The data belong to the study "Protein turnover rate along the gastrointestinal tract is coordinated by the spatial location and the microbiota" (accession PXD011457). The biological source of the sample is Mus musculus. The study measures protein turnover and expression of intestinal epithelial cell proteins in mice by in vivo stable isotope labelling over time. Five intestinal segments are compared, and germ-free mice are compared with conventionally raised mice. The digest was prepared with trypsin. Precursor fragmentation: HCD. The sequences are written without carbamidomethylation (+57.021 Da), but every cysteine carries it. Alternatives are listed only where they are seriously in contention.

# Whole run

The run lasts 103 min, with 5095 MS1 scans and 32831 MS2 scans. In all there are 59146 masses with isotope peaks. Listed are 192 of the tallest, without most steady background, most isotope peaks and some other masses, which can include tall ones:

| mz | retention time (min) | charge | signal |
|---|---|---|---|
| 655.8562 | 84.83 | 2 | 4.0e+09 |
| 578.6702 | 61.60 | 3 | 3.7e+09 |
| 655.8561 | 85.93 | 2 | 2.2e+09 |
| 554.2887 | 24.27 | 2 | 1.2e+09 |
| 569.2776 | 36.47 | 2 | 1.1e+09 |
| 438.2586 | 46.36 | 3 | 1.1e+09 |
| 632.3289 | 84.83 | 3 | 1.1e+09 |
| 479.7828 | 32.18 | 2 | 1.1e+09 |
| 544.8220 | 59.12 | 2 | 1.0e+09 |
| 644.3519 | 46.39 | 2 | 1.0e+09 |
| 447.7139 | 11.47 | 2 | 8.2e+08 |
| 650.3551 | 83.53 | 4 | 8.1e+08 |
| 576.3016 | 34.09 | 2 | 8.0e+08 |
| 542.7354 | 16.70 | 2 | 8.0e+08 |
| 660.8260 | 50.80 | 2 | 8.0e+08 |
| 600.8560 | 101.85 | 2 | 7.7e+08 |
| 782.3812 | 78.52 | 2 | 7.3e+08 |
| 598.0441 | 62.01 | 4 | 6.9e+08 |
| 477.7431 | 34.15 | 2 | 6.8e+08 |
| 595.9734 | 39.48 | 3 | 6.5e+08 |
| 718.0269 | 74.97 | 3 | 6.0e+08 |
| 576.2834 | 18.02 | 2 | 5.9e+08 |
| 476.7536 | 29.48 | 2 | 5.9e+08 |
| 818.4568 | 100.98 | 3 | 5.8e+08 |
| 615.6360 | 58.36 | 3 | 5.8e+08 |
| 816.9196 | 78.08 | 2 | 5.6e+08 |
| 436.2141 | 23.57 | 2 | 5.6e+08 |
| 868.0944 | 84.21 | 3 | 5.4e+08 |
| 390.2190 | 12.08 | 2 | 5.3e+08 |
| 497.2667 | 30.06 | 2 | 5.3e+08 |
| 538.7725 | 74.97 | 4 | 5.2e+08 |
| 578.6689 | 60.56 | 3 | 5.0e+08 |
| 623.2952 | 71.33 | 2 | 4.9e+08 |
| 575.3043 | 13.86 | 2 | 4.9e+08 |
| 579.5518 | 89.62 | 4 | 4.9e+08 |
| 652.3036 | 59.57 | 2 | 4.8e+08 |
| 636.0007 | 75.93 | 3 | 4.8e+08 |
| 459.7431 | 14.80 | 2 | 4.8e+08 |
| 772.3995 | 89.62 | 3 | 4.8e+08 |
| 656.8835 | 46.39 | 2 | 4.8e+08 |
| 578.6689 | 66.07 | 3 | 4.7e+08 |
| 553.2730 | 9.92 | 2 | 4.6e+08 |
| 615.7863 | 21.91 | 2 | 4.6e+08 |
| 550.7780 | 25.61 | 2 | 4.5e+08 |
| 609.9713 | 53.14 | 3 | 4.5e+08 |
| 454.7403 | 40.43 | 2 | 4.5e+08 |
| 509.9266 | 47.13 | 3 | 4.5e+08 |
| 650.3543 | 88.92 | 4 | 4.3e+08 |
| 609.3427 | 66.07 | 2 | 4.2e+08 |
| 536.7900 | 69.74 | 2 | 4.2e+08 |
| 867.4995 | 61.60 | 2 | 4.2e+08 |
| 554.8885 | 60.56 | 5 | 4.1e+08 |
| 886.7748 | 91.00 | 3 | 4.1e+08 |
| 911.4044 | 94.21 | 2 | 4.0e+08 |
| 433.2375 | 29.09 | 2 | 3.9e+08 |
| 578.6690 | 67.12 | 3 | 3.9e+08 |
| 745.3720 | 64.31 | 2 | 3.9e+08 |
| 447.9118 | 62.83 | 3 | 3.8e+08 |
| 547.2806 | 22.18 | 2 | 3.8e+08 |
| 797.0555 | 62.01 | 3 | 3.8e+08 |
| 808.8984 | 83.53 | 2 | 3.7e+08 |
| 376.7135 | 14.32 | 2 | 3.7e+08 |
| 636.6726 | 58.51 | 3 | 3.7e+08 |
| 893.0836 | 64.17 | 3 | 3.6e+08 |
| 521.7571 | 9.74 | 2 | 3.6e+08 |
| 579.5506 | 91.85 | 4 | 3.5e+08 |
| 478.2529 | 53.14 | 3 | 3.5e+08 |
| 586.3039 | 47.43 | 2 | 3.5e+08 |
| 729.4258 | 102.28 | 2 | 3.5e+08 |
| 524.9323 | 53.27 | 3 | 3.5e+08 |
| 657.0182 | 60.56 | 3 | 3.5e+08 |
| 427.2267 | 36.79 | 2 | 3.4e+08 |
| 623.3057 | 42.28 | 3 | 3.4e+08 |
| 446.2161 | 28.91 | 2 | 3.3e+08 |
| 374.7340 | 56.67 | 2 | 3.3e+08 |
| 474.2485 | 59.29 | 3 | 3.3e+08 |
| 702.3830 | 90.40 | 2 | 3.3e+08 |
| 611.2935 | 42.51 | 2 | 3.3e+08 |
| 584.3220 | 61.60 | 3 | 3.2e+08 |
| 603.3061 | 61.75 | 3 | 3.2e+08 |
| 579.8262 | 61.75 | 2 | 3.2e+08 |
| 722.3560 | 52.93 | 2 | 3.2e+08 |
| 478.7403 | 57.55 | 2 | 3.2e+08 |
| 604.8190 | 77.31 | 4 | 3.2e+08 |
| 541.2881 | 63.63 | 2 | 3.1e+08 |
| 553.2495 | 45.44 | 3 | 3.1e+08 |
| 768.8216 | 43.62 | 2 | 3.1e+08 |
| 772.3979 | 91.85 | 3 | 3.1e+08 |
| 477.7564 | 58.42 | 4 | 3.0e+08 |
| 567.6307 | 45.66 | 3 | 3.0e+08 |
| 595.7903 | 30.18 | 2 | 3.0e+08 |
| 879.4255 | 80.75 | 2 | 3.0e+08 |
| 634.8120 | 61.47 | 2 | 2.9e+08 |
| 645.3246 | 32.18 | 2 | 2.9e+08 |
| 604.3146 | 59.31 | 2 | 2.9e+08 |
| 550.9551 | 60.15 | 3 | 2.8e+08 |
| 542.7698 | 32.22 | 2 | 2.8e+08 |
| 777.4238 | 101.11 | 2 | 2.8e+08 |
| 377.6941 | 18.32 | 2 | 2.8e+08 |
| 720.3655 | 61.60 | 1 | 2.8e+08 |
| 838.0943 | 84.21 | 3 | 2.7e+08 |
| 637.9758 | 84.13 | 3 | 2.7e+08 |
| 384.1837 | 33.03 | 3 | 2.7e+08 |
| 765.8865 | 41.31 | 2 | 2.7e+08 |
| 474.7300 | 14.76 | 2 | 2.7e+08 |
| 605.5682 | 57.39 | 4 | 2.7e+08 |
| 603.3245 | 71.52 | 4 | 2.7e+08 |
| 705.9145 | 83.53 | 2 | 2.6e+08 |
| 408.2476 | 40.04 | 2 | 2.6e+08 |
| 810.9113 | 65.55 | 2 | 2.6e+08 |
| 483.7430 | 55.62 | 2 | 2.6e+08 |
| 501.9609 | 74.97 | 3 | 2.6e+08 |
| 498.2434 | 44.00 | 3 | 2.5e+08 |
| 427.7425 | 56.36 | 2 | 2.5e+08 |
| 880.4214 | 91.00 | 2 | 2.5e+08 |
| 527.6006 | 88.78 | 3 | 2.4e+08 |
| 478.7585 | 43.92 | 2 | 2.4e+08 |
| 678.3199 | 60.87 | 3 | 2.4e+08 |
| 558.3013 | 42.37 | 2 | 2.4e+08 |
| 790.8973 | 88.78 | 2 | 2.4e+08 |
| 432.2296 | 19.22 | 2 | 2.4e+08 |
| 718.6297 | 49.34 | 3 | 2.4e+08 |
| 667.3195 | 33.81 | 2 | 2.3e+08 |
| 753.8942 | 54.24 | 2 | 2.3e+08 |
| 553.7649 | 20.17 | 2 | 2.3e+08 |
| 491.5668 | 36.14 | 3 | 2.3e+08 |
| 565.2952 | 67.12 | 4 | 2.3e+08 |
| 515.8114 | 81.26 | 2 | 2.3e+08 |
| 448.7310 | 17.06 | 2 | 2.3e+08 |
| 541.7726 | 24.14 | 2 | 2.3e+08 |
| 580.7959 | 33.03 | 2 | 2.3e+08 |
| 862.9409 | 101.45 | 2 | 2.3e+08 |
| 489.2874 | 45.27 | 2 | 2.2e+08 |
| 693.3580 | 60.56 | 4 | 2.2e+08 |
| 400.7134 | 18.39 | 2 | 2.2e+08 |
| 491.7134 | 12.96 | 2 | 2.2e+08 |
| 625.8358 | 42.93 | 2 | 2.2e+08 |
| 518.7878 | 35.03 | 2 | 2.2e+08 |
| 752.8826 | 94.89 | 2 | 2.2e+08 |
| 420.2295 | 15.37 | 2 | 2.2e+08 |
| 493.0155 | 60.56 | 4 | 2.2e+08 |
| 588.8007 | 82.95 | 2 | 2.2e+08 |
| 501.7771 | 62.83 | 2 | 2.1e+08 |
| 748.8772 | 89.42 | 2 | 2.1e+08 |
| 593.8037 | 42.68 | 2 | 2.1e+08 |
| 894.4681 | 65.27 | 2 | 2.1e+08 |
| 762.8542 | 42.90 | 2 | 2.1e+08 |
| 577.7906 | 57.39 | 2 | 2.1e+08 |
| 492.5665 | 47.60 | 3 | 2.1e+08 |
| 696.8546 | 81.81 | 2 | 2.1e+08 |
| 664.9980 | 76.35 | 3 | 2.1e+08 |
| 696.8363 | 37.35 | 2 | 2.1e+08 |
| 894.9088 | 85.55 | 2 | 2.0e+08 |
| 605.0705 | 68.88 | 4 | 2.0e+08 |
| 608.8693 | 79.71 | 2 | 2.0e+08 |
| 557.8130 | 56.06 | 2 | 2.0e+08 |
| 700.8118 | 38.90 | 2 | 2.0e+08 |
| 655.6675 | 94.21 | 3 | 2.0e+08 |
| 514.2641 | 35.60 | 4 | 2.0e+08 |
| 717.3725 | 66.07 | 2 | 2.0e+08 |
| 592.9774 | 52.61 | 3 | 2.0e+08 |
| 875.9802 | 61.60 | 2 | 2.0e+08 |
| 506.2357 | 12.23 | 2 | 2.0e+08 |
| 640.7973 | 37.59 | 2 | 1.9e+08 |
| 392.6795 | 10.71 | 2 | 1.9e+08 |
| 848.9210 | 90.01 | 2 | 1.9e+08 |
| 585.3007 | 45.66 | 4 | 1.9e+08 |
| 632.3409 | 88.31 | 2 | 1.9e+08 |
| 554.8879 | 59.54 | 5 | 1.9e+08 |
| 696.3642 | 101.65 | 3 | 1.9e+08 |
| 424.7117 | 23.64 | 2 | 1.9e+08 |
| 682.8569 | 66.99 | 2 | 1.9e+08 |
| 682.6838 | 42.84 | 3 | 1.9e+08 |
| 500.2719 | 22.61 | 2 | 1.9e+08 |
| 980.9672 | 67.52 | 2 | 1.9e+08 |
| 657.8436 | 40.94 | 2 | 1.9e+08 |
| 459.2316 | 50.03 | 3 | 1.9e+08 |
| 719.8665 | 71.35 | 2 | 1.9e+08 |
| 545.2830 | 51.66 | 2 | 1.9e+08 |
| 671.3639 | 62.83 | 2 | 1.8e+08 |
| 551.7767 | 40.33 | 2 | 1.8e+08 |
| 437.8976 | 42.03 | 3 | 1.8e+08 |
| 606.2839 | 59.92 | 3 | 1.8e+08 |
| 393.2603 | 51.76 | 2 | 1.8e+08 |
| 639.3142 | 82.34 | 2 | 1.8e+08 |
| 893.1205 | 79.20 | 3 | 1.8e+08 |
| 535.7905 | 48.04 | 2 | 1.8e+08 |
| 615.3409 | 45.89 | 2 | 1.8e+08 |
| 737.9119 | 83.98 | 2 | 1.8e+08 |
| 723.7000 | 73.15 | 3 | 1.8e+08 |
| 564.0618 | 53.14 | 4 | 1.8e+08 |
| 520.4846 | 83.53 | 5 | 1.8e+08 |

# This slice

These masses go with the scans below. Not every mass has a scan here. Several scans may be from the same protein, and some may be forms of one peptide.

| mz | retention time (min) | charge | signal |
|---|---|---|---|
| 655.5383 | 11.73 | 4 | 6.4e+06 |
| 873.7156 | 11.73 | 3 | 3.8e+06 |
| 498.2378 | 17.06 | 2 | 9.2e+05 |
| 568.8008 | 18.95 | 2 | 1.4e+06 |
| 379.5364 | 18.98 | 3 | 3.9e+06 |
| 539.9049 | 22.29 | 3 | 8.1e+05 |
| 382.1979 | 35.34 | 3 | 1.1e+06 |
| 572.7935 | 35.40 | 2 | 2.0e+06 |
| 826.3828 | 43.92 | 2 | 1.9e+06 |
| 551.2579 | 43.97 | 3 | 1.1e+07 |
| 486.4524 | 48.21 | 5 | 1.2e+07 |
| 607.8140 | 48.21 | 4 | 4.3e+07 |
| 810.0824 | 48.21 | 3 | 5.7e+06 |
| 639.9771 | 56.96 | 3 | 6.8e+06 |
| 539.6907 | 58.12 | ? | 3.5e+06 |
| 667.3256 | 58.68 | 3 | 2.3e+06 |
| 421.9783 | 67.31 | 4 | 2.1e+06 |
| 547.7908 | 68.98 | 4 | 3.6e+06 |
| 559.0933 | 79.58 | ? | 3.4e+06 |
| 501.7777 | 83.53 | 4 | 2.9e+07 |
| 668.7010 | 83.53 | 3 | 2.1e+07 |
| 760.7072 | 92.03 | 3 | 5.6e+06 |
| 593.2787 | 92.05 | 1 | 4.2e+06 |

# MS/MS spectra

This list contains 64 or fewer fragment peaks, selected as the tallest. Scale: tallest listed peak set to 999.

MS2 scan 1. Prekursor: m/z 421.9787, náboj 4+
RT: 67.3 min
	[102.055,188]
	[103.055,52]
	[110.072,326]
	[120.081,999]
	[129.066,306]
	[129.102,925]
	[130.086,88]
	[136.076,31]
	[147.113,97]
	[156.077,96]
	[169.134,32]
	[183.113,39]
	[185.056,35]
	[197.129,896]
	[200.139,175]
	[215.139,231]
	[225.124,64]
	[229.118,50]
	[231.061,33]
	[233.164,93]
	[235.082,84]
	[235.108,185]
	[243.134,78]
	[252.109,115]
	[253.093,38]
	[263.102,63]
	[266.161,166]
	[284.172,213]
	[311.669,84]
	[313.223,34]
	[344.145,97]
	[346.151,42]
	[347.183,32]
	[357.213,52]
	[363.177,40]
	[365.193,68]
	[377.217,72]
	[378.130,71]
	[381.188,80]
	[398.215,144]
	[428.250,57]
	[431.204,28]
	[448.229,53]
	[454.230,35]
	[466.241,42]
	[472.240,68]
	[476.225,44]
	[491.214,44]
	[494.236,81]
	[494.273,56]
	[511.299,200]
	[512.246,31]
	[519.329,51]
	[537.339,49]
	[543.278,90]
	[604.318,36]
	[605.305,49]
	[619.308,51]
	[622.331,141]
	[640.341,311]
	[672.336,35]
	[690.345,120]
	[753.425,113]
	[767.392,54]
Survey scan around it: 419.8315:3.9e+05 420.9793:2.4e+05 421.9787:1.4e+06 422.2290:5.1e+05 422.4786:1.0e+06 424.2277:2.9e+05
Call: EIAKLDDFLELNHK [0.99]
Protein: Ubiquitin-like domain-containing CTD phosphatase 1 (Ublcp1, Q8BGR9)
Interpreted peaks: 102.055 a1, 110.072 imm(H), 120.081 imm(F), 129.102 y1-H2O, 130.086 y1-NH3, 147.113 y1, 200.139 int(AK), 215.139 a2, 225.124 b2-H2O, 229.118 int(LD), 231.061 int(DD), 235.108 int(DF-CO), 243.134 b2, 252.109 int(NH), 263.102 int(DF), 266.161 y2-H2O, 284.172 y2, 311.669 y5-H2O(2+), 313.223 int(IAK), 344.145 int(LDD), 357.213 int(KLD), 365.193 int(LNH), 377.217 y6(2+), 378.130 int(DDF), 381.188 y3-NH3, 398.215 y3, 428.250 int(AKLD), 472.240 int(KLDD), 491.214 int(LDDF), 494.236 int(ELNH), 494.273 y4-NH3, 511.299 y4, 537.339 b5-H2O, 640.341 y5, 753.425 y6, 767.392 b7-H2O

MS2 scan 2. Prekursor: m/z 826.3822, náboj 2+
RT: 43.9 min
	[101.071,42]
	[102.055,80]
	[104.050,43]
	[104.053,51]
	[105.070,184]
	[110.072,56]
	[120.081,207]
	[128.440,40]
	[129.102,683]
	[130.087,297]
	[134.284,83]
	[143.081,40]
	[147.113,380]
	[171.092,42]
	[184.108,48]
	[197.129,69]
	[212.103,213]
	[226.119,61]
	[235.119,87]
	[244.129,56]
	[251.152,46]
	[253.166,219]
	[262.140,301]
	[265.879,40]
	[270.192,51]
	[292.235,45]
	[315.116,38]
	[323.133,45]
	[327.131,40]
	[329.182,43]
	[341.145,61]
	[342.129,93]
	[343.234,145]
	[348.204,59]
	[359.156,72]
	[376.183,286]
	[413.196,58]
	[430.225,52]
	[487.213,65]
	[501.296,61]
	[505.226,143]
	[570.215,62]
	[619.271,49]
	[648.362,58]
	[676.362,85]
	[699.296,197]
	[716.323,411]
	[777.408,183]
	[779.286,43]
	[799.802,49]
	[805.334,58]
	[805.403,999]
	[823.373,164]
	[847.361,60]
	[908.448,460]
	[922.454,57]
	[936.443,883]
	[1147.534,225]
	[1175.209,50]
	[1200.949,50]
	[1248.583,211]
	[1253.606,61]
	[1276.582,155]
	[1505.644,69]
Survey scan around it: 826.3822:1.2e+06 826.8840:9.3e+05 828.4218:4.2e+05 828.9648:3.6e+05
Call: LRCVFEMPNENDK [0.99]
Protein: Vesicle-associated membrane protein-associated protein A (Vapa, Q9WV55)
Interpreted peaks: 102.055 imm(E), 104.053 imm(M), 120.081 imm(F), 129.102 y1-H2O, 130.087 y1-NH3, 147.113 y1, 184.108 int(PN-CO), 212.103 int(PN), 244.129 y2-H2O, 253.166 b2-NH3, 262.140 y2, 270.192 b2, 323.133 int(PNE-H2O), 341.145 int(PNE), 359.156 y3-NH3, 376.183 y3, 413.196 b3-NH3, 430.225 b3, 487.213 y4-H2O, 505.226 y4, 570.215 int(PNEND), 619.271 y5, 648.362 a5, 676.362 b5, 699.296 y6-NH3, 716.323 y6, 777.408 a6, 805.403 b6, 847.361 y7, 908.448 a7, 936.443 b7, 1147.534 b9, 1248.583 a10, 1276.582 b10, 1505.644 b12

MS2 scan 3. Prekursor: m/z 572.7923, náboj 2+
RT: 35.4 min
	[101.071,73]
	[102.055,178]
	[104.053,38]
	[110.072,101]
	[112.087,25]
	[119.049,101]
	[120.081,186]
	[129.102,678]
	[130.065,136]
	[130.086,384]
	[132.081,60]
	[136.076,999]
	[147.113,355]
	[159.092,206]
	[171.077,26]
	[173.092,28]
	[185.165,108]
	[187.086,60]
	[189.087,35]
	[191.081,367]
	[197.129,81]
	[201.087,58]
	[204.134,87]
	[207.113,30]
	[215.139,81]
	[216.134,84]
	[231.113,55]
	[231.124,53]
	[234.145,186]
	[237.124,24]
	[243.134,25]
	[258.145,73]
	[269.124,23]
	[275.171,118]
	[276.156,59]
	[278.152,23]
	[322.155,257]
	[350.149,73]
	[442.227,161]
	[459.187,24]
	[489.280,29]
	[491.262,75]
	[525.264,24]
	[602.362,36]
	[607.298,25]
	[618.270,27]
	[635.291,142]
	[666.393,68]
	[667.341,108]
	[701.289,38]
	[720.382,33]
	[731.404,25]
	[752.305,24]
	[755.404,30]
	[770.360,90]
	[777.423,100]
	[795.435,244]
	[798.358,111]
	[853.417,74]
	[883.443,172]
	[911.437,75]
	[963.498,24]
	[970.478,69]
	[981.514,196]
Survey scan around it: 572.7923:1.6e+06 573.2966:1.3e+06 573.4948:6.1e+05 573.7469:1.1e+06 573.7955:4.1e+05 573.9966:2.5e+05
Call: YWERYLSK [0.99]
Protein: Ubiquitin-like domain-containing CTD phosphatase 1 (Ublcp1, Q8BGR9)
Interpreted peaks: 102.055 imm(E), 112.087 imm(R-NH3), 129.102 y1-H2O, 130.086 y1-NH3, 136.076 imm(Y), 147.113 y1, 159.092 imm(W), 216.134 y2-H2O, 234.145 y2, 322.155 a2, 350.149 b2, 491.262 y7(2+), 607.298 a4, 618.270 b4-NH3, 635.291 b4, 666.393 y5, 770.360 a5, 777.423 y6-H2O, 795.435 y6, 798.358 b5, 883.443 a6, 911.437 b6, 963.498 y7-H2O, 981.514 y7

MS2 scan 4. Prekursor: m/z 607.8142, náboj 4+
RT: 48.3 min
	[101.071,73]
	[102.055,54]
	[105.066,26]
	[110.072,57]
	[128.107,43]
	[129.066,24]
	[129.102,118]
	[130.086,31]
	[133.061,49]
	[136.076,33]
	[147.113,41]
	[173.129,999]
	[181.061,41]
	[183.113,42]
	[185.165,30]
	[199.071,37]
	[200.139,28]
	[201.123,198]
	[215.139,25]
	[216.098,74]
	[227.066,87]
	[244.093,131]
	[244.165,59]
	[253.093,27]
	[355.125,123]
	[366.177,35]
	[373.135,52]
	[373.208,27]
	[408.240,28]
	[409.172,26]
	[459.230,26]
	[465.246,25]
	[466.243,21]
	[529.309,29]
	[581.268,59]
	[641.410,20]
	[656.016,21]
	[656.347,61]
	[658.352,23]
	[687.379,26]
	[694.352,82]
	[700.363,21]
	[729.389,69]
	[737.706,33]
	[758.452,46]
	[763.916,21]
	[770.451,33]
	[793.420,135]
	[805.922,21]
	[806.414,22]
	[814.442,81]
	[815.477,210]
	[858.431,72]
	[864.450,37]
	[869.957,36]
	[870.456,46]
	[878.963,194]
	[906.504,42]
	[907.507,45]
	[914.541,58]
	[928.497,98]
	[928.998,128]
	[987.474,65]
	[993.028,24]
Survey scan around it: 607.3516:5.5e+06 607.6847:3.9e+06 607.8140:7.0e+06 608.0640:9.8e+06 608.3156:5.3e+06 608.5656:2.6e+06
Call: SLEDQVETLRAAKEEAERPEK [0.99]
Protein: Glucosidase 2 subunit beta (Prkcsh, O08795)
Interpreted peaks: 101.071 imm(Q), 102.055 imm(E), 129.102 y1-H2O, 130.086 y1-NH3, 147.113 y1, 173.129 a2, 183.113 b2-H2O, 200.139 int(AK), 201.123 b2, 215.139 int(TL), 244.093 int(DQ), 355.125 int(EDQ-H2O), 373.135 int(EDQ), 373.208 y3, 529.309 y4, 658.352 y5, 700.363 y18(3+), 729.389 y6, 763.916 y13(2+), 805.922 y14-NH3(2+), 814.442 y14(2+), 858.431 y7, 869.957 y15-H2O(2+), 870.456 y15-NH3(2+), 878.963 y15(2+), 928.497 y16(2+), 928.998 y16(2+) 13C, 987.474 y8
Likely co-fragmented peptide: SQIHDIVLVGGSTRIPK (3+), giving 216.098 b2, 244.165 y2, 466.243 b4, 581.268 b5, 694.352 b6, 758.452 y7, 793.420 b7, 815.477 y8, 906.504 b8, 914.541 y9

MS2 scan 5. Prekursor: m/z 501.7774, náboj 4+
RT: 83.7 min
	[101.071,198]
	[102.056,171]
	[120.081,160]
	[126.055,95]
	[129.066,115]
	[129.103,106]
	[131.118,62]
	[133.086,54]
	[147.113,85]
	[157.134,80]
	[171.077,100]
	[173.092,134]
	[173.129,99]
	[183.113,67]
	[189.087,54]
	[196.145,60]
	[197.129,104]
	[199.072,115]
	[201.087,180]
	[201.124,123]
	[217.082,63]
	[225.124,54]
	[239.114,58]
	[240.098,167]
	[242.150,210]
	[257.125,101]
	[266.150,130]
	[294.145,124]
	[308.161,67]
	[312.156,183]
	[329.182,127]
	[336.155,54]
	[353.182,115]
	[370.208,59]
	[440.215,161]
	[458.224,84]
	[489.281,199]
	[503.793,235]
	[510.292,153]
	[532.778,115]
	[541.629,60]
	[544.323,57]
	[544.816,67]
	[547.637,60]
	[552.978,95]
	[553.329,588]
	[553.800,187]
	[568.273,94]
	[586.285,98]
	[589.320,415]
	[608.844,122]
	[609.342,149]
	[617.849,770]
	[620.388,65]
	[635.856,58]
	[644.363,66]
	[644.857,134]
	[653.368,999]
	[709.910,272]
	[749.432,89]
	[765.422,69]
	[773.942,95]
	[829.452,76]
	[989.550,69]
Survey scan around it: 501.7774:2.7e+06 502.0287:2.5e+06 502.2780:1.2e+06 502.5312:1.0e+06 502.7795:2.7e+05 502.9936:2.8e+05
Call: ESLQQLAEVTREGFRLK [0.99]
Protein: Glucosidase 2 subunit beta (Prkcsh, O08795)
Interpreted peaks: 101.071 imm(Q), 102.056 a1, 120.081 imm(F), 129.103 y1-H2O, 147.113 y1, 173.092 int(AE-CO), 173.129 int(SL-CO), 183.113 int(SL-H2O), 189.087 a2, 199.072 b2-H2O, 201.087 int(AE), 201.124 int(SL), 217.082 b2, 242.150 int(LQ), 257.125 int(QQ), 312.156 b3-H2O, 329.182 int(SLQ), 370.208 int(LQQ), 440.215 b4-H2O, 458.224 b4, 503.793 y8(2+), 544.323 y9-H2O(2+), 544.816 y9-NH3(2+), 553.329 y9(2+), 568.273 b5-H2O, 586.285 b5, 608.844 y10-H2O(2+), 609.342 y10-H2O(2+) 13C, 617.849 y10(2+), 620.388 y5, 644.363 y11-H2O(2+), 644.857 y11-NH3(2+), 653.368 y11(2+), 709.910 y12(2+), 749.432 y6, 765.422 y13-NH3(2+), 773.942 y13(2+), 829.452 y14-NH3(2+), 989.550 y8-NH3

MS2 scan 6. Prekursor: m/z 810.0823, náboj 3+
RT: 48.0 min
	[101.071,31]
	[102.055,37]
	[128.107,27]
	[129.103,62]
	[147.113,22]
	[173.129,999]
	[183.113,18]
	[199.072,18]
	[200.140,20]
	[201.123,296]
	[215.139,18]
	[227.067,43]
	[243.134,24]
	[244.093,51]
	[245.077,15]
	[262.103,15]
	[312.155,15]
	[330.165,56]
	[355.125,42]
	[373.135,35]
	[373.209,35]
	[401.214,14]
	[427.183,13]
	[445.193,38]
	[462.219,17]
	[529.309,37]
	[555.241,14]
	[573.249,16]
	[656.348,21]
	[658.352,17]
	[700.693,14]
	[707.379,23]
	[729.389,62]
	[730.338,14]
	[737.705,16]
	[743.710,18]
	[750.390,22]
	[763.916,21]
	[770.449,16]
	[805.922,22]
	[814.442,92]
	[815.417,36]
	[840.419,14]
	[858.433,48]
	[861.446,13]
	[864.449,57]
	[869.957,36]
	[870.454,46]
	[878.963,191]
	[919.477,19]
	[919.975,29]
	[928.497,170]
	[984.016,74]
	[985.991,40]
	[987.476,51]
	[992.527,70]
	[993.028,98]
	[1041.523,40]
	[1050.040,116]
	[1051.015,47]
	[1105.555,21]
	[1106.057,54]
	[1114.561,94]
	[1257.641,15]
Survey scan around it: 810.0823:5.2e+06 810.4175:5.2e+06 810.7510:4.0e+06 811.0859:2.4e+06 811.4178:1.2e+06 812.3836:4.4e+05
The same neutral mass as scan 4, in a different charge state and at about the same time. Recurring here: that scan's y5, y6, y7, y8, y13(2+), y14(2+), y15(2+) and y16(2+).
Call: SLEDQVETLRAAKEEAERPEK [0.99]
Protein: Glucosidase 2 subunit beta (Prkcsh, O08795)
Interpreted peaks: 101.071 imm(Q), 102.055 imm(E), 129.103 y1-H2O, 147.113 y1, 173.129 a2, 183.113 b2-H2O, 200.140 int(AK), 201.123 b2, 215.139 int(TL), 227.067 int(ED-H2O), 243.134 int(LE), 244.093 int(DQ), 245.077 int(ED), 312.155 b3-H2O, 330.165 b3, 355.125 int(EDQ-H2O), 373.135 int(EDQ), 373.209 y3, 427.183 b4-H2O, 445.193 b4, 529.309 y4, 555.241 b5-H2O, 573.249 b5, 658.352 y5, 707.379 y12(2+), 729.389 y6, 763.916 y13(2+), 805.922 y14-NH3(2+), 814.442 y14(2+), 840.419 y7-H2O, 858.433 y7, 869.957 y15-H2O(2+), 870.454 y15-NH3(2+), 878.963 y15(2+), 928.497 y16(2+), 984.016 y17-NH3(2+), 987.476 y8, 992.527 y17(2+), 993.028 y17(2+) 13C, 1041.523 y18-NH3(2+), 1050.040 y18(2+), 1105.555 y19-H2O(2+), 1106.057 y19-NH3(2+), 1114.561 y19(2+), 1257.641 y11

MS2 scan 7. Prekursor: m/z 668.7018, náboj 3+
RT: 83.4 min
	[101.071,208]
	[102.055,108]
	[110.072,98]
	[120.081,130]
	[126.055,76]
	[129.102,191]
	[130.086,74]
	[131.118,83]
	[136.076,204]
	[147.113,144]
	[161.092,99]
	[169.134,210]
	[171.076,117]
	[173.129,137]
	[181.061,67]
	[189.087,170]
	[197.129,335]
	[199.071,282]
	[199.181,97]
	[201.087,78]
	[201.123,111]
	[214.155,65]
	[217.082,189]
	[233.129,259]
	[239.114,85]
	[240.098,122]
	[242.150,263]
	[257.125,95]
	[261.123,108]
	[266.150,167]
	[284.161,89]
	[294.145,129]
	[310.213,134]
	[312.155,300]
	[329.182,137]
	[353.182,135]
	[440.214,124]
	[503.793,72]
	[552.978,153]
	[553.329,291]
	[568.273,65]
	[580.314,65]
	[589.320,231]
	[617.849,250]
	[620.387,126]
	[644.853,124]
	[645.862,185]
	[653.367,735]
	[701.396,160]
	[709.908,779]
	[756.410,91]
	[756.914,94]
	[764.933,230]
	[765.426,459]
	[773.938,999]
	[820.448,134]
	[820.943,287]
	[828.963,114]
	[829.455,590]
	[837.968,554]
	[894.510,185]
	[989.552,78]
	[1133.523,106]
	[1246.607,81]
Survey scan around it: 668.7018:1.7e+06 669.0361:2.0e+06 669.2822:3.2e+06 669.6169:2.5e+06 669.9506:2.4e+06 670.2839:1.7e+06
The same neutral mass as scan 5, at another charge and at about the same time. Shared peaks include that scan's y1, y5, y8(2+), y9(2+), y10(2+), y11(2+), y12(2+) and y13(2+).
Call: ESLQQLAEVTREGFRLK [0.99]
Protein: Glucosidase 2 subunit beta (Prkcsh, O08795)
Interpreted peaks: 101.071 imm(Q), 102.055 a1, 120.081 imm(F), 129.102 y1-H2O, 130.086 y1-NH3, 147.113 y1, 173.129 int(SL-CO), 189.087 a2, 199.071 b2-H2O, 201.087 int(AE), 201.123 int(SL), 214.155 int(LQ-CO), 217.082 b2, 242.150 int(LQ), 257.125 int(QQ), 312.155 b3-H2O, 329.182 int(SLQ), 440.214 b4-H2O, 503.793 y8(2+), 553.329 y9(2+), 568.273 b5-H2O, 617.849 y10(2+), 620.387 y5, 644.853 y11-NH3(2+), 653.367 y11(2+), 701.396 y12-NH3(2+), 709.908 y12(2+), 764.933 y13-H2O(2+), 765.426 y13-NH3(2+), 773.938 y13(2+), 828.963 y14-H2O(2+), 829.455 y14-NH3(2+), 837.968 y14(2+), 894.510 y15(2+), 989.552 y8-NH3

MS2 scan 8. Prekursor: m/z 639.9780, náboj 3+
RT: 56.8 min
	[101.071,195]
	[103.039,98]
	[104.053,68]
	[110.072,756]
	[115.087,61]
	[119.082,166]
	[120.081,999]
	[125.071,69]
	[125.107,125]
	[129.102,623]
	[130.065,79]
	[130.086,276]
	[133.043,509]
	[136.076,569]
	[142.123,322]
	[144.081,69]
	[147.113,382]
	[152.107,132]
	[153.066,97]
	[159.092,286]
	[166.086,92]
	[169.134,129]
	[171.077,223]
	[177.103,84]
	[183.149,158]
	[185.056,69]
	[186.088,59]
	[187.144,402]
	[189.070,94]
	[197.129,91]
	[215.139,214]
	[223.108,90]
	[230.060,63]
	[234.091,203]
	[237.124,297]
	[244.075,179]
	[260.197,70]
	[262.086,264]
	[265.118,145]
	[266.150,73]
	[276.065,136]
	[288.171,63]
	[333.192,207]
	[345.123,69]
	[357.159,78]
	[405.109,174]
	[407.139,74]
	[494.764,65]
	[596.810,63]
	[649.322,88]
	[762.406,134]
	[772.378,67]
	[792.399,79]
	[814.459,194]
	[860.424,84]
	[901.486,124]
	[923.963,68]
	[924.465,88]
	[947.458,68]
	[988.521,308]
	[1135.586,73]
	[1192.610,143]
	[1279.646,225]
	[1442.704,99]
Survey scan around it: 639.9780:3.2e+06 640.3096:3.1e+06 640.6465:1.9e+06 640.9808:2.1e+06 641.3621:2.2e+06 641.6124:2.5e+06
Call: LTCTYSGFSSPRVEWK [0.99]
Protein: Junctional adhesion molecule A (F11r, O88792)
Interpreted peaks: 120.081 imm(F), 129.102 y1-H2O, 130.086 y1-NH3, 133.043 imm(C(cam)), 136.076 imm(Y), 147.113 y1, 159.092 imm(W), 187.144 a2, 197.129 b2-H2O, 215.139 b2, 223.108 y3-NH3(2+), 234.091 int(TC-CO), 237.124 int(TY-CO), 244.075 int(TC-H2O), 262.086 int(TC), 265.118 int(TY), 333.192 y2, 357.159 b3-H2O, 494.764 y8(2+), 596.810 y10(2+), 772.378 y13(2+), 814.459 y6, 901.486 y7, 988.521 y8, 1135.586 y9, 1192.610 y10, 1279.646 y11, 1442.704 y12

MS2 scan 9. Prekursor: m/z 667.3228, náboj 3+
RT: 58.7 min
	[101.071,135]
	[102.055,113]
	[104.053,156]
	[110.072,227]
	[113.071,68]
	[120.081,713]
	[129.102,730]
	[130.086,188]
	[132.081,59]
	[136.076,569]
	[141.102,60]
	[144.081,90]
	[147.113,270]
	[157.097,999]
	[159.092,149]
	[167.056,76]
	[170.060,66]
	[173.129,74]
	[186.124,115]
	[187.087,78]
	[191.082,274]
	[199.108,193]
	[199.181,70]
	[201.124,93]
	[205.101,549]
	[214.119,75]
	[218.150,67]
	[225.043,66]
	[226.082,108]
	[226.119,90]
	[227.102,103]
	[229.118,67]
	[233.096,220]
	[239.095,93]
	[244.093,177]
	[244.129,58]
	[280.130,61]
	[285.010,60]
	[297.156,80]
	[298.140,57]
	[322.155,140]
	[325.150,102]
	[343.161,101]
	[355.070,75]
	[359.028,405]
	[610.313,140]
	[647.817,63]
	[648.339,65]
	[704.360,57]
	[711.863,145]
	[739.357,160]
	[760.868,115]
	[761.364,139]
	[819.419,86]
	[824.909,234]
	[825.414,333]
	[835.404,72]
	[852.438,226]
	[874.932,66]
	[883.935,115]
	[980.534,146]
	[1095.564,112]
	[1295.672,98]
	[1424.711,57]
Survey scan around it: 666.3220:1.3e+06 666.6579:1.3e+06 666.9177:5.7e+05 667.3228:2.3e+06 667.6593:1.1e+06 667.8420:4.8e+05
Call: TMENVESLDKLECRFK isolated at M+1 [0.90]
Protein: Paired amphipathic helix protein Sin3a (Sin3a, Q60520)
Interpreted peaks: 102.055 imm(E), 104.053 imm(M), 120.081 imm(F), 129.102 y1-H2O, 130.086 y1-NH3, 147.113 y1, 205.101 a2, 233.096 b2, 325.150 int(ENV-H2O), 343.161 int(ENV), 610.313 y4, 648.339 y10(2+), 739.357 y5, 819.419 y13(2+), 835.404 y6-NH3, 852.438 y6, 874.932 y14-H2O(2+), 883.935 y14(2+), 980.534 y7, 1095.564 y8, 1295.672 y10, 1424.711 y11

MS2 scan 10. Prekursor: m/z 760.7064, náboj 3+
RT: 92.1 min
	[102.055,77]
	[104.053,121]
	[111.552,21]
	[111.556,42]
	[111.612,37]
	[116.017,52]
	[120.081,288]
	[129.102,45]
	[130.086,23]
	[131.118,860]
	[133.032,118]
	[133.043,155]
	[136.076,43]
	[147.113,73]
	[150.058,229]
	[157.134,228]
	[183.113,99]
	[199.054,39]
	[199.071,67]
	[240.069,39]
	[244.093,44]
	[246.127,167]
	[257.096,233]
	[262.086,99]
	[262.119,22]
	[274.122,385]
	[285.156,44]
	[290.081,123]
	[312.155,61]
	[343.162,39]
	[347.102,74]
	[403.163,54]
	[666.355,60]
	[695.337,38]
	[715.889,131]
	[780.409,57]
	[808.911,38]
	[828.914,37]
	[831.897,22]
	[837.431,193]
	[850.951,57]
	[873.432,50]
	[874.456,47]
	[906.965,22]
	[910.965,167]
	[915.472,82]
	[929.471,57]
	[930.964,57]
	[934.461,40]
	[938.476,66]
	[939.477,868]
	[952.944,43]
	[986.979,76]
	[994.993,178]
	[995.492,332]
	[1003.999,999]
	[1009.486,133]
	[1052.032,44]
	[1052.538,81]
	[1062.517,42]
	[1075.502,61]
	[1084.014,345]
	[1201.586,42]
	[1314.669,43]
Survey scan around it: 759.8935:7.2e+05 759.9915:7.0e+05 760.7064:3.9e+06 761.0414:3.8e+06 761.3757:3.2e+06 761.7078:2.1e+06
Call: LCEGFNEVLRQCRIANGLM [0.99]
Protein: Coiled-coil-helix-coiled-coil-helix domain-containing protein 2 (Chchd2, Q9D1L0)
Interpreted peaks: 102.055 imm(E), 104.053 imm(M), 120.081 imm(F), 133.043 imm(C(cam)), 150.058 y1, 244.093 int(NE), 246.127 a2, 262.086 int(CE-CO), 262.119 int(FN), 274.122 b2, 285.156 int(NGL), 290.081 int(CE), 343.162 int(NEV), 347.102 int(CEG), 403.163 b3, 666.355 y11(2+), 715.889 y12(2+), 780.409 y13(2+), 828.914 y14-NH3(2+), 831.897 b13(2+), 837.431 y14(2+), 910.965 y15(2+), 930.964 y16-NH3(2+), 934.461 y8, 939.477 y16(2+), 994.993 y17-H2O(2+), 995.492 y17-NH3(2+), 1003.999 y17(2+), 1009.486 b17(2+), 1062.517 y9, 1075.502 y18-NH3(2+), 1084.014 y18(2+), 1314.669 y11-NH3

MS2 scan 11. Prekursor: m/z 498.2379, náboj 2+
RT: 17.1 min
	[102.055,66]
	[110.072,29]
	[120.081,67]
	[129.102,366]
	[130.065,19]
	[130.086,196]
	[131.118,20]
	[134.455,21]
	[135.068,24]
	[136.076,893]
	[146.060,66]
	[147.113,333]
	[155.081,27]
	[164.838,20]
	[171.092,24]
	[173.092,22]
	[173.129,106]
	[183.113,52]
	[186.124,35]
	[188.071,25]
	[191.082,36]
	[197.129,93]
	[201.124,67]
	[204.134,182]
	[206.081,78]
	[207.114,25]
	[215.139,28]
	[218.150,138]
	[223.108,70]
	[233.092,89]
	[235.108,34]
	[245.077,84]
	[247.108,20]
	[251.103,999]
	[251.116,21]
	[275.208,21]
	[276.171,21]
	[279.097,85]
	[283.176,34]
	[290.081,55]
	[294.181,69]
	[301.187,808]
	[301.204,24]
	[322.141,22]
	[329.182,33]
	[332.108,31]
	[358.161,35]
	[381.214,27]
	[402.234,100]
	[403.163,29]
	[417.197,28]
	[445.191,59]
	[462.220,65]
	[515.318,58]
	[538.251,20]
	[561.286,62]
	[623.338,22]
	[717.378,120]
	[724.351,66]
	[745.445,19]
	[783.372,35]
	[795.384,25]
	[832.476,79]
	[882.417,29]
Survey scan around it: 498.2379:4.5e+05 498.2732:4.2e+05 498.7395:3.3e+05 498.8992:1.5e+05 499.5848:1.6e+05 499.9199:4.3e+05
Call: DYSDITPGK [0.99]
Protein: General transcription factor IIE subunit 2 (Gtf2e2, Q9D902)
Interpreted peaks: 129.102 y1-H2O, 130.086 y1-NH3, 136.076 imm(Y), 147.113 y1, 155.081 int(PG), 186.124 y2-H2O, 197.129 int(IT-H2O), 204.134 y2, 215.139 int(IT), 251.103 a2, 279.097 b2, 283.176 y3-H2O, 301.187 y3, 402.234 y4, 417.197 int(SDIT), 515.318 y5, 717.378 y7

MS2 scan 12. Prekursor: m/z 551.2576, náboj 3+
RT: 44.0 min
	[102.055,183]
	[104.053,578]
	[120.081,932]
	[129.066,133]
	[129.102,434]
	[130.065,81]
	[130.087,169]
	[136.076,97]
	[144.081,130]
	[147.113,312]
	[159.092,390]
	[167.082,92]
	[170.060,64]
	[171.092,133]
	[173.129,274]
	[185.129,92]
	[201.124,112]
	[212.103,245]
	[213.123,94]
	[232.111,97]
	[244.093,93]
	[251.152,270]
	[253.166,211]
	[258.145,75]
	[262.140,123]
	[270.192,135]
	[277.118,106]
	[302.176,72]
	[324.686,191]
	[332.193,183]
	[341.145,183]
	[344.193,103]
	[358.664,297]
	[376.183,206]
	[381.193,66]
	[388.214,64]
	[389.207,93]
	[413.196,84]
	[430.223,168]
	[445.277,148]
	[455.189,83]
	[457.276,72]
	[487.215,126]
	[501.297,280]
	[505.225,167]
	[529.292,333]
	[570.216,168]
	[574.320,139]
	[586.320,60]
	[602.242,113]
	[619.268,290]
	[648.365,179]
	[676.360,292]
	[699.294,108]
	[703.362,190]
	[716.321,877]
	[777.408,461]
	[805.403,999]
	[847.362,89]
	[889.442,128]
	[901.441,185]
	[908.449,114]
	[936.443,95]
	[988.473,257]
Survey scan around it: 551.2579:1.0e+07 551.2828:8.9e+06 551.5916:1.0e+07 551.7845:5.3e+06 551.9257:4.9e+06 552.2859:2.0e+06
The same neutral mass as scan 2, in a different charge state and at about the same time. Recurring here: scan 2's b7, y1, y2, y3, y4, y5, y6 and y7.
Call: LRCVFEMPNENDK [0.99]
Protein: Vesicle-associated membrane protein-associated protein A (Vapa, Q9WV55)
Interpreted peaks: 102.055 imm(E), 104.053 imm(M), 120.081 imm(F), 129.102 y1-H2O, 130.087 y1-NH3, 147.113 y1, 212.103 int(PN), 244.093 int(NE), 253.166 b2-NH3, 262.140 y2, 270.192 b2, 277.118 int(FE), 341.145 int(PNE), 358.664 y6(2+), 376.183 y3, 413.196 b3-NH3, 430.223 b3, 455.189 int(PNEN), 487.215 y4-H2O, 501.297 a4, 505.225 y4, 529.292 b4, 570.216 int(PNEND), 602.242 y5-NH3, 619.268 y5, 648.365 a5, 676.360 b5, 699.294 y6-NH3, 716.321 y6, 777.408 a6, 805.403 b6, 847.362 y7, 908.449 a7, 936.443 b7

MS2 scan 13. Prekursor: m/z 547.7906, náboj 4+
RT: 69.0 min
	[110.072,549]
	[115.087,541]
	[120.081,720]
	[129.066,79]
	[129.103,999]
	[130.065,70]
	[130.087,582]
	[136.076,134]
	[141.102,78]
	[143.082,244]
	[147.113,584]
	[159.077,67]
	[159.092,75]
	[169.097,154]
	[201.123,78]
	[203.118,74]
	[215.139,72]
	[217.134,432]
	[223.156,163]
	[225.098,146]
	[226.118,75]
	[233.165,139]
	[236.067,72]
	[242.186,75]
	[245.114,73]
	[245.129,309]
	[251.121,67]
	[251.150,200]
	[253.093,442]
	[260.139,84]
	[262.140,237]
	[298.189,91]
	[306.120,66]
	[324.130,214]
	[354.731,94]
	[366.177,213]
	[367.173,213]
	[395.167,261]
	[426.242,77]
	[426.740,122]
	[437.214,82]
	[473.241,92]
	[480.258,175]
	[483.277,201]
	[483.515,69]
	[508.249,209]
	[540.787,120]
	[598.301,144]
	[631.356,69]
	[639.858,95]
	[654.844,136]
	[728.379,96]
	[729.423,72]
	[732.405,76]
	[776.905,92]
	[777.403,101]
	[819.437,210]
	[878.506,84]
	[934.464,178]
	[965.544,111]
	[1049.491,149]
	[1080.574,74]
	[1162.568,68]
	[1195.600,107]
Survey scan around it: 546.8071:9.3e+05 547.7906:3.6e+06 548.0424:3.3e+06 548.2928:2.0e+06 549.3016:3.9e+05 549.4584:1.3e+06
Call: AADHLKPFLDDSTLRFVDK [0.99]
Protein: U4/U6 small nuclear ribonucleoprotein Prp3 (Prpf3, Q922U1)
Interpreted peaks: 110.072 imm(H), 115.087 a2, 120.081 imm(F), 129.103 y1-H2O, 130.087 y1-NH3, 143.082 b2, 147.113 y1, 215.139 int(TL), 217.134 int(PF-CO), 223.156 int(HL-CO), 225.098 int(DH-CO), 242.186 int(LK), 245.114 y2-NH3, 245.129 int(PF), 251.150 int(HL), 253.093 int(DH), 262.140 y2, 324.130 int(ADH), 366.177 int(DHL), 367.173 a4, 395.167 b4, 437.214 int(ADHL), 473.241 int(PFLD), 480.258 a5, 483.277 y8(2+), 483.515 y16(4+), 508.249 b5, 540.787 y9(2+), 598.301 y10(2+), 654.844 y11(2+), 728.379 y12(2+), 776.905 y13(2+), 777.403 y13(2+) 13C, 878.506 y7, 965.544 y8, 1080.574 y9, 1195.600 y10

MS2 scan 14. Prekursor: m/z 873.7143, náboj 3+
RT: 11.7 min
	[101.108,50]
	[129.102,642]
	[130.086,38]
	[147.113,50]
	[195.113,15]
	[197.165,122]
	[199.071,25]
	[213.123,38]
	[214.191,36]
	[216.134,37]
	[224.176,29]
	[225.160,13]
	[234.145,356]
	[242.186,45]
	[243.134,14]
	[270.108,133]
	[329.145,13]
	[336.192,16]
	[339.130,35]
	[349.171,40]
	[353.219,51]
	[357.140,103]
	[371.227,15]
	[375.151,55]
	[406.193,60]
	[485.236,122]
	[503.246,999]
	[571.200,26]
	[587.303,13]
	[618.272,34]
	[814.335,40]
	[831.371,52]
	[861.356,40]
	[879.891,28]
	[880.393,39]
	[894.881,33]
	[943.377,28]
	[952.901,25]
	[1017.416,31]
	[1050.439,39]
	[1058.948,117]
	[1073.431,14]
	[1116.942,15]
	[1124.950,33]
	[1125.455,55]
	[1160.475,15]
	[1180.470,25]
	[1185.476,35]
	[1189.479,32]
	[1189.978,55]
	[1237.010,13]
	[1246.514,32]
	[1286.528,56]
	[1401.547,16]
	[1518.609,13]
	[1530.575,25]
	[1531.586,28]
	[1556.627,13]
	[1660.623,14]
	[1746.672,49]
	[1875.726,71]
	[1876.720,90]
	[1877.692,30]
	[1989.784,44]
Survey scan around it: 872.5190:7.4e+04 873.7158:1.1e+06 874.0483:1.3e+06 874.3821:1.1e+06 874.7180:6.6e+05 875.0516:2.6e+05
Call: KIESEEDTNQERSPDNEDPGDSK [0.99]
Protein: Golgi phosphoprotein 3-like (Golph3l, Q8R088)
Interpreted peaks: 101.108 a1, 129.102 y1-H2O, 130.086 y1-NH3, 147.113 y1, 214.191 a2, 216.134 y2-H2O, 224.176 b2-H2O, 225.160 b2-NH3, 234.145 y2, 242.186 b2, 243.134 int(IE), 270.108 int(DPG), 349.171 y3, 353.219 b3-H2O, 357.140 int(PGDS), 371.227 b3, 406.193 y4, 485.236 y5-H2O, 503.246 y5, 571.200 int(PDNED), 587.303 b5, 618.272 y6, 831.371 b7, 861.356 y8, 879.891 b15(2+), 880.393 b15(2+) 13C, 894.881 y16(2+), 1050.439 b18-NH3(2+), 1058.948 b18(2+), 1073.431 y10, 1124.950 y20(2+), 1125.455 y20(2+) 13C, 1160.475 y11, 1180.470 y21-H2O(2+), 1189.479 y21(2+), 1189.978 y21(2+) 13C, 1237.010 b22(2+), 1286.528 b11-NH3

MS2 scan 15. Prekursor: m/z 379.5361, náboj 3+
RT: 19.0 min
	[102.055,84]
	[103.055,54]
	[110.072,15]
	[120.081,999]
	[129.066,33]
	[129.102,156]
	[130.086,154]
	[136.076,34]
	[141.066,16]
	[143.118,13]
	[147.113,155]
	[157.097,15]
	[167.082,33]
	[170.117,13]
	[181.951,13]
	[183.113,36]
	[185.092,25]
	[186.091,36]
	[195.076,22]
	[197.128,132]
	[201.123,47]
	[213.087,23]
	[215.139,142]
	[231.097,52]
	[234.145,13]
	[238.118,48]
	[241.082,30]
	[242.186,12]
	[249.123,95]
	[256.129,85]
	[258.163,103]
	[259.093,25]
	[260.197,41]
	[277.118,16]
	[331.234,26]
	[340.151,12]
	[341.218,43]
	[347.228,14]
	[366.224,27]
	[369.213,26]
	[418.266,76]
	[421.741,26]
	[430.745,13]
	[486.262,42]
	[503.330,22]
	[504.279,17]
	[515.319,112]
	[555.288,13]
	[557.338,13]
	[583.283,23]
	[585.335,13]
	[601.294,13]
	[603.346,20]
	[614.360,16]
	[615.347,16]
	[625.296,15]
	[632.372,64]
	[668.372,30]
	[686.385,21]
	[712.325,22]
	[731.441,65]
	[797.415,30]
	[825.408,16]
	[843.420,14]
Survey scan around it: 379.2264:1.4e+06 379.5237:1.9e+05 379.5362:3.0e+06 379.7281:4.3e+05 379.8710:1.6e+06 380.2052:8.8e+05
Call: FEEVERSLK [0.99]
Protein: Glucosidase 2 subunit beta (Prkcsh, O08795)
Interpreted peaks: 102.055 imm(E), 120.081 imm(F), 129.102 y1-H2O, 130.086 y1-NH3, 147.113 y1, 183.113 int(SL-H2O), 201.123 int(SL), 231.097 int(EE-CO), 241.082 int(EE-H2O), 242.186 y2-H2O, 249.123 a2, 259.093 int(EE), 260.197 y2, 277.118 b2, 347.228 y3, 366.224 y6(2+), 421.741 y7-H2O(2+), 430.745 y7(2+), 486.262 y8-H2O(2+), 503.330 y4, 614.360 y5-H2O, 615.347 y5-NH3, 632.372 y5, 731.441 y6

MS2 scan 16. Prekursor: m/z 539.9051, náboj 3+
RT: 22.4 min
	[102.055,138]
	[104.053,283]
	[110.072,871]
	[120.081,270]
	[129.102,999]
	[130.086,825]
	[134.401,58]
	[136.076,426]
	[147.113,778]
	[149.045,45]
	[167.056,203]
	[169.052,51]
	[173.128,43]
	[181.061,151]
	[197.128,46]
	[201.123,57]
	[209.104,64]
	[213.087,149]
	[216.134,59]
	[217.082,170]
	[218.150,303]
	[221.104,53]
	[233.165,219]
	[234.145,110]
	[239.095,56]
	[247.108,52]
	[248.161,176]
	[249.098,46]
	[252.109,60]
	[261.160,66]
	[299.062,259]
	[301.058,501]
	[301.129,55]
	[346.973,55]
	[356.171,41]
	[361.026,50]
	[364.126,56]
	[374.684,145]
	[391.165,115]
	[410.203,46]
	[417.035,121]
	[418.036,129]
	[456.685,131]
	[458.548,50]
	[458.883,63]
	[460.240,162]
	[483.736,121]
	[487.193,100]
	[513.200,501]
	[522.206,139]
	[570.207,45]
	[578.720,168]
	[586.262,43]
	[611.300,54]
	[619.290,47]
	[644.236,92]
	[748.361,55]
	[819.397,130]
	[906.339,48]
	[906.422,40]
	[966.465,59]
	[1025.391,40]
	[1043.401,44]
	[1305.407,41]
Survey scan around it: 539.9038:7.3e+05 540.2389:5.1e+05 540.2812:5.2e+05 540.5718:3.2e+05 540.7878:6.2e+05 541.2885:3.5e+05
Call: DEHNEERDMMLAK [0.90]
Protein: DNA replication licensing factor MCM5 (Mcm5, P49718)
Interpreted peaks: 102.055 imm(E), 104.053 imm(M), 110.072 imm(H), 129.102 y1-H2O, 130.086 y1-NH3, 147.113 y1, 201.123 y2-NH3, 217.082 a2, 218.150 y2, 364.126 b3-H2O, 458.548 y11(3+), 458.883 y11(3+) 13C, 513.200 b8(2+), 570.207 b9-NH3(2+), 578.720 b9(2+), 644.236 b10(2+), 1025.391 b8

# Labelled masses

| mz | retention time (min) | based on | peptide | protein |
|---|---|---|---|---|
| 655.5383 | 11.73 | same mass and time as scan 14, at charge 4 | KIESEEDTNQERSPDNEDPGDSK | Golph3l |
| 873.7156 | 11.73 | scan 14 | KIESEEDTNQERSPDNEDPGDSK | Golph3l |
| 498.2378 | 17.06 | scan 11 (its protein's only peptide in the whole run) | DYSDITPGK | Gtf2e2 (rests on one peptide) |
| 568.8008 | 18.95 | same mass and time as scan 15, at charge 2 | FEEVERSLK | Prkcsh |
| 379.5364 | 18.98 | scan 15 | FEEVERSLK | Prkcsh |
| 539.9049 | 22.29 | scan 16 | DEHNEERDMMLAK | Mcm5 |
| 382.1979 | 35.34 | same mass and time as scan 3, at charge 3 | YWERYLSK | Ublcp1 |
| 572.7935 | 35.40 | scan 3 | YWERYLSK | Ublcp1 |
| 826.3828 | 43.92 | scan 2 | LRCVFEMPNENDK | Vapa |
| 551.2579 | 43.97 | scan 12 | LRCVFEMPNENDK | Vapa |
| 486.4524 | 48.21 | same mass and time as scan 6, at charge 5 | SLEDQVETLRAAKEEAERPEK | Prkcsh |
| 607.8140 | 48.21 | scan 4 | SLEDQVETLRAAKEEAERPEK | Prkcsh |
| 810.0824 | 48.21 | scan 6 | SLEDQVETLRAAKEEAERPEK | Prkcsh |
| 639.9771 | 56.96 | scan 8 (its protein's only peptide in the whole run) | LTCTYSGFSSPRVEWK | F11r (rests on one peptide) |
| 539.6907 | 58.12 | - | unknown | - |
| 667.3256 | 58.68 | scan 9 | TMENVESLDKLECRFK isolated at M+1 | Sin3a |
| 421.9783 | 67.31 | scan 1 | EIAKLDDFLELNHK | Ublcp1 |
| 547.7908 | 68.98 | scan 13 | AADHLKPFLDDSTLRFVDK | Prpf3 |
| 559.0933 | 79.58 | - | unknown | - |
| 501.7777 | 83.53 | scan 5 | ESLQQLAEVTREGFRLK | Prkcsh |
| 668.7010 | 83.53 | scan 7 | ESLQQLAEVTREGFRLK | Prkcsh |
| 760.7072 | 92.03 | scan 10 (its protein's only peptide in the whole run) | LCEGFNEVLRQCRIANGLM | Chchd2 (rests on one peptide) |
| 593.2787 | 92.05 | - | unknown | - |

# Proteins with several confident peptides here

- Scans 1 and 3: 2 peptides of Ubiquitin-like domain-containing CTD phosphatase 1 (Ublcp1, Q8BGR9). These scans cover residues 293-314 of its 318 residues.
- Scans 4, 5, 6, 7 and 15: 3 peptides of Glucosidase 2 subunit beta (Prkcsh, O08795). These scans cover residues 125-141, 168-188 and 370-378 of its 521 residues.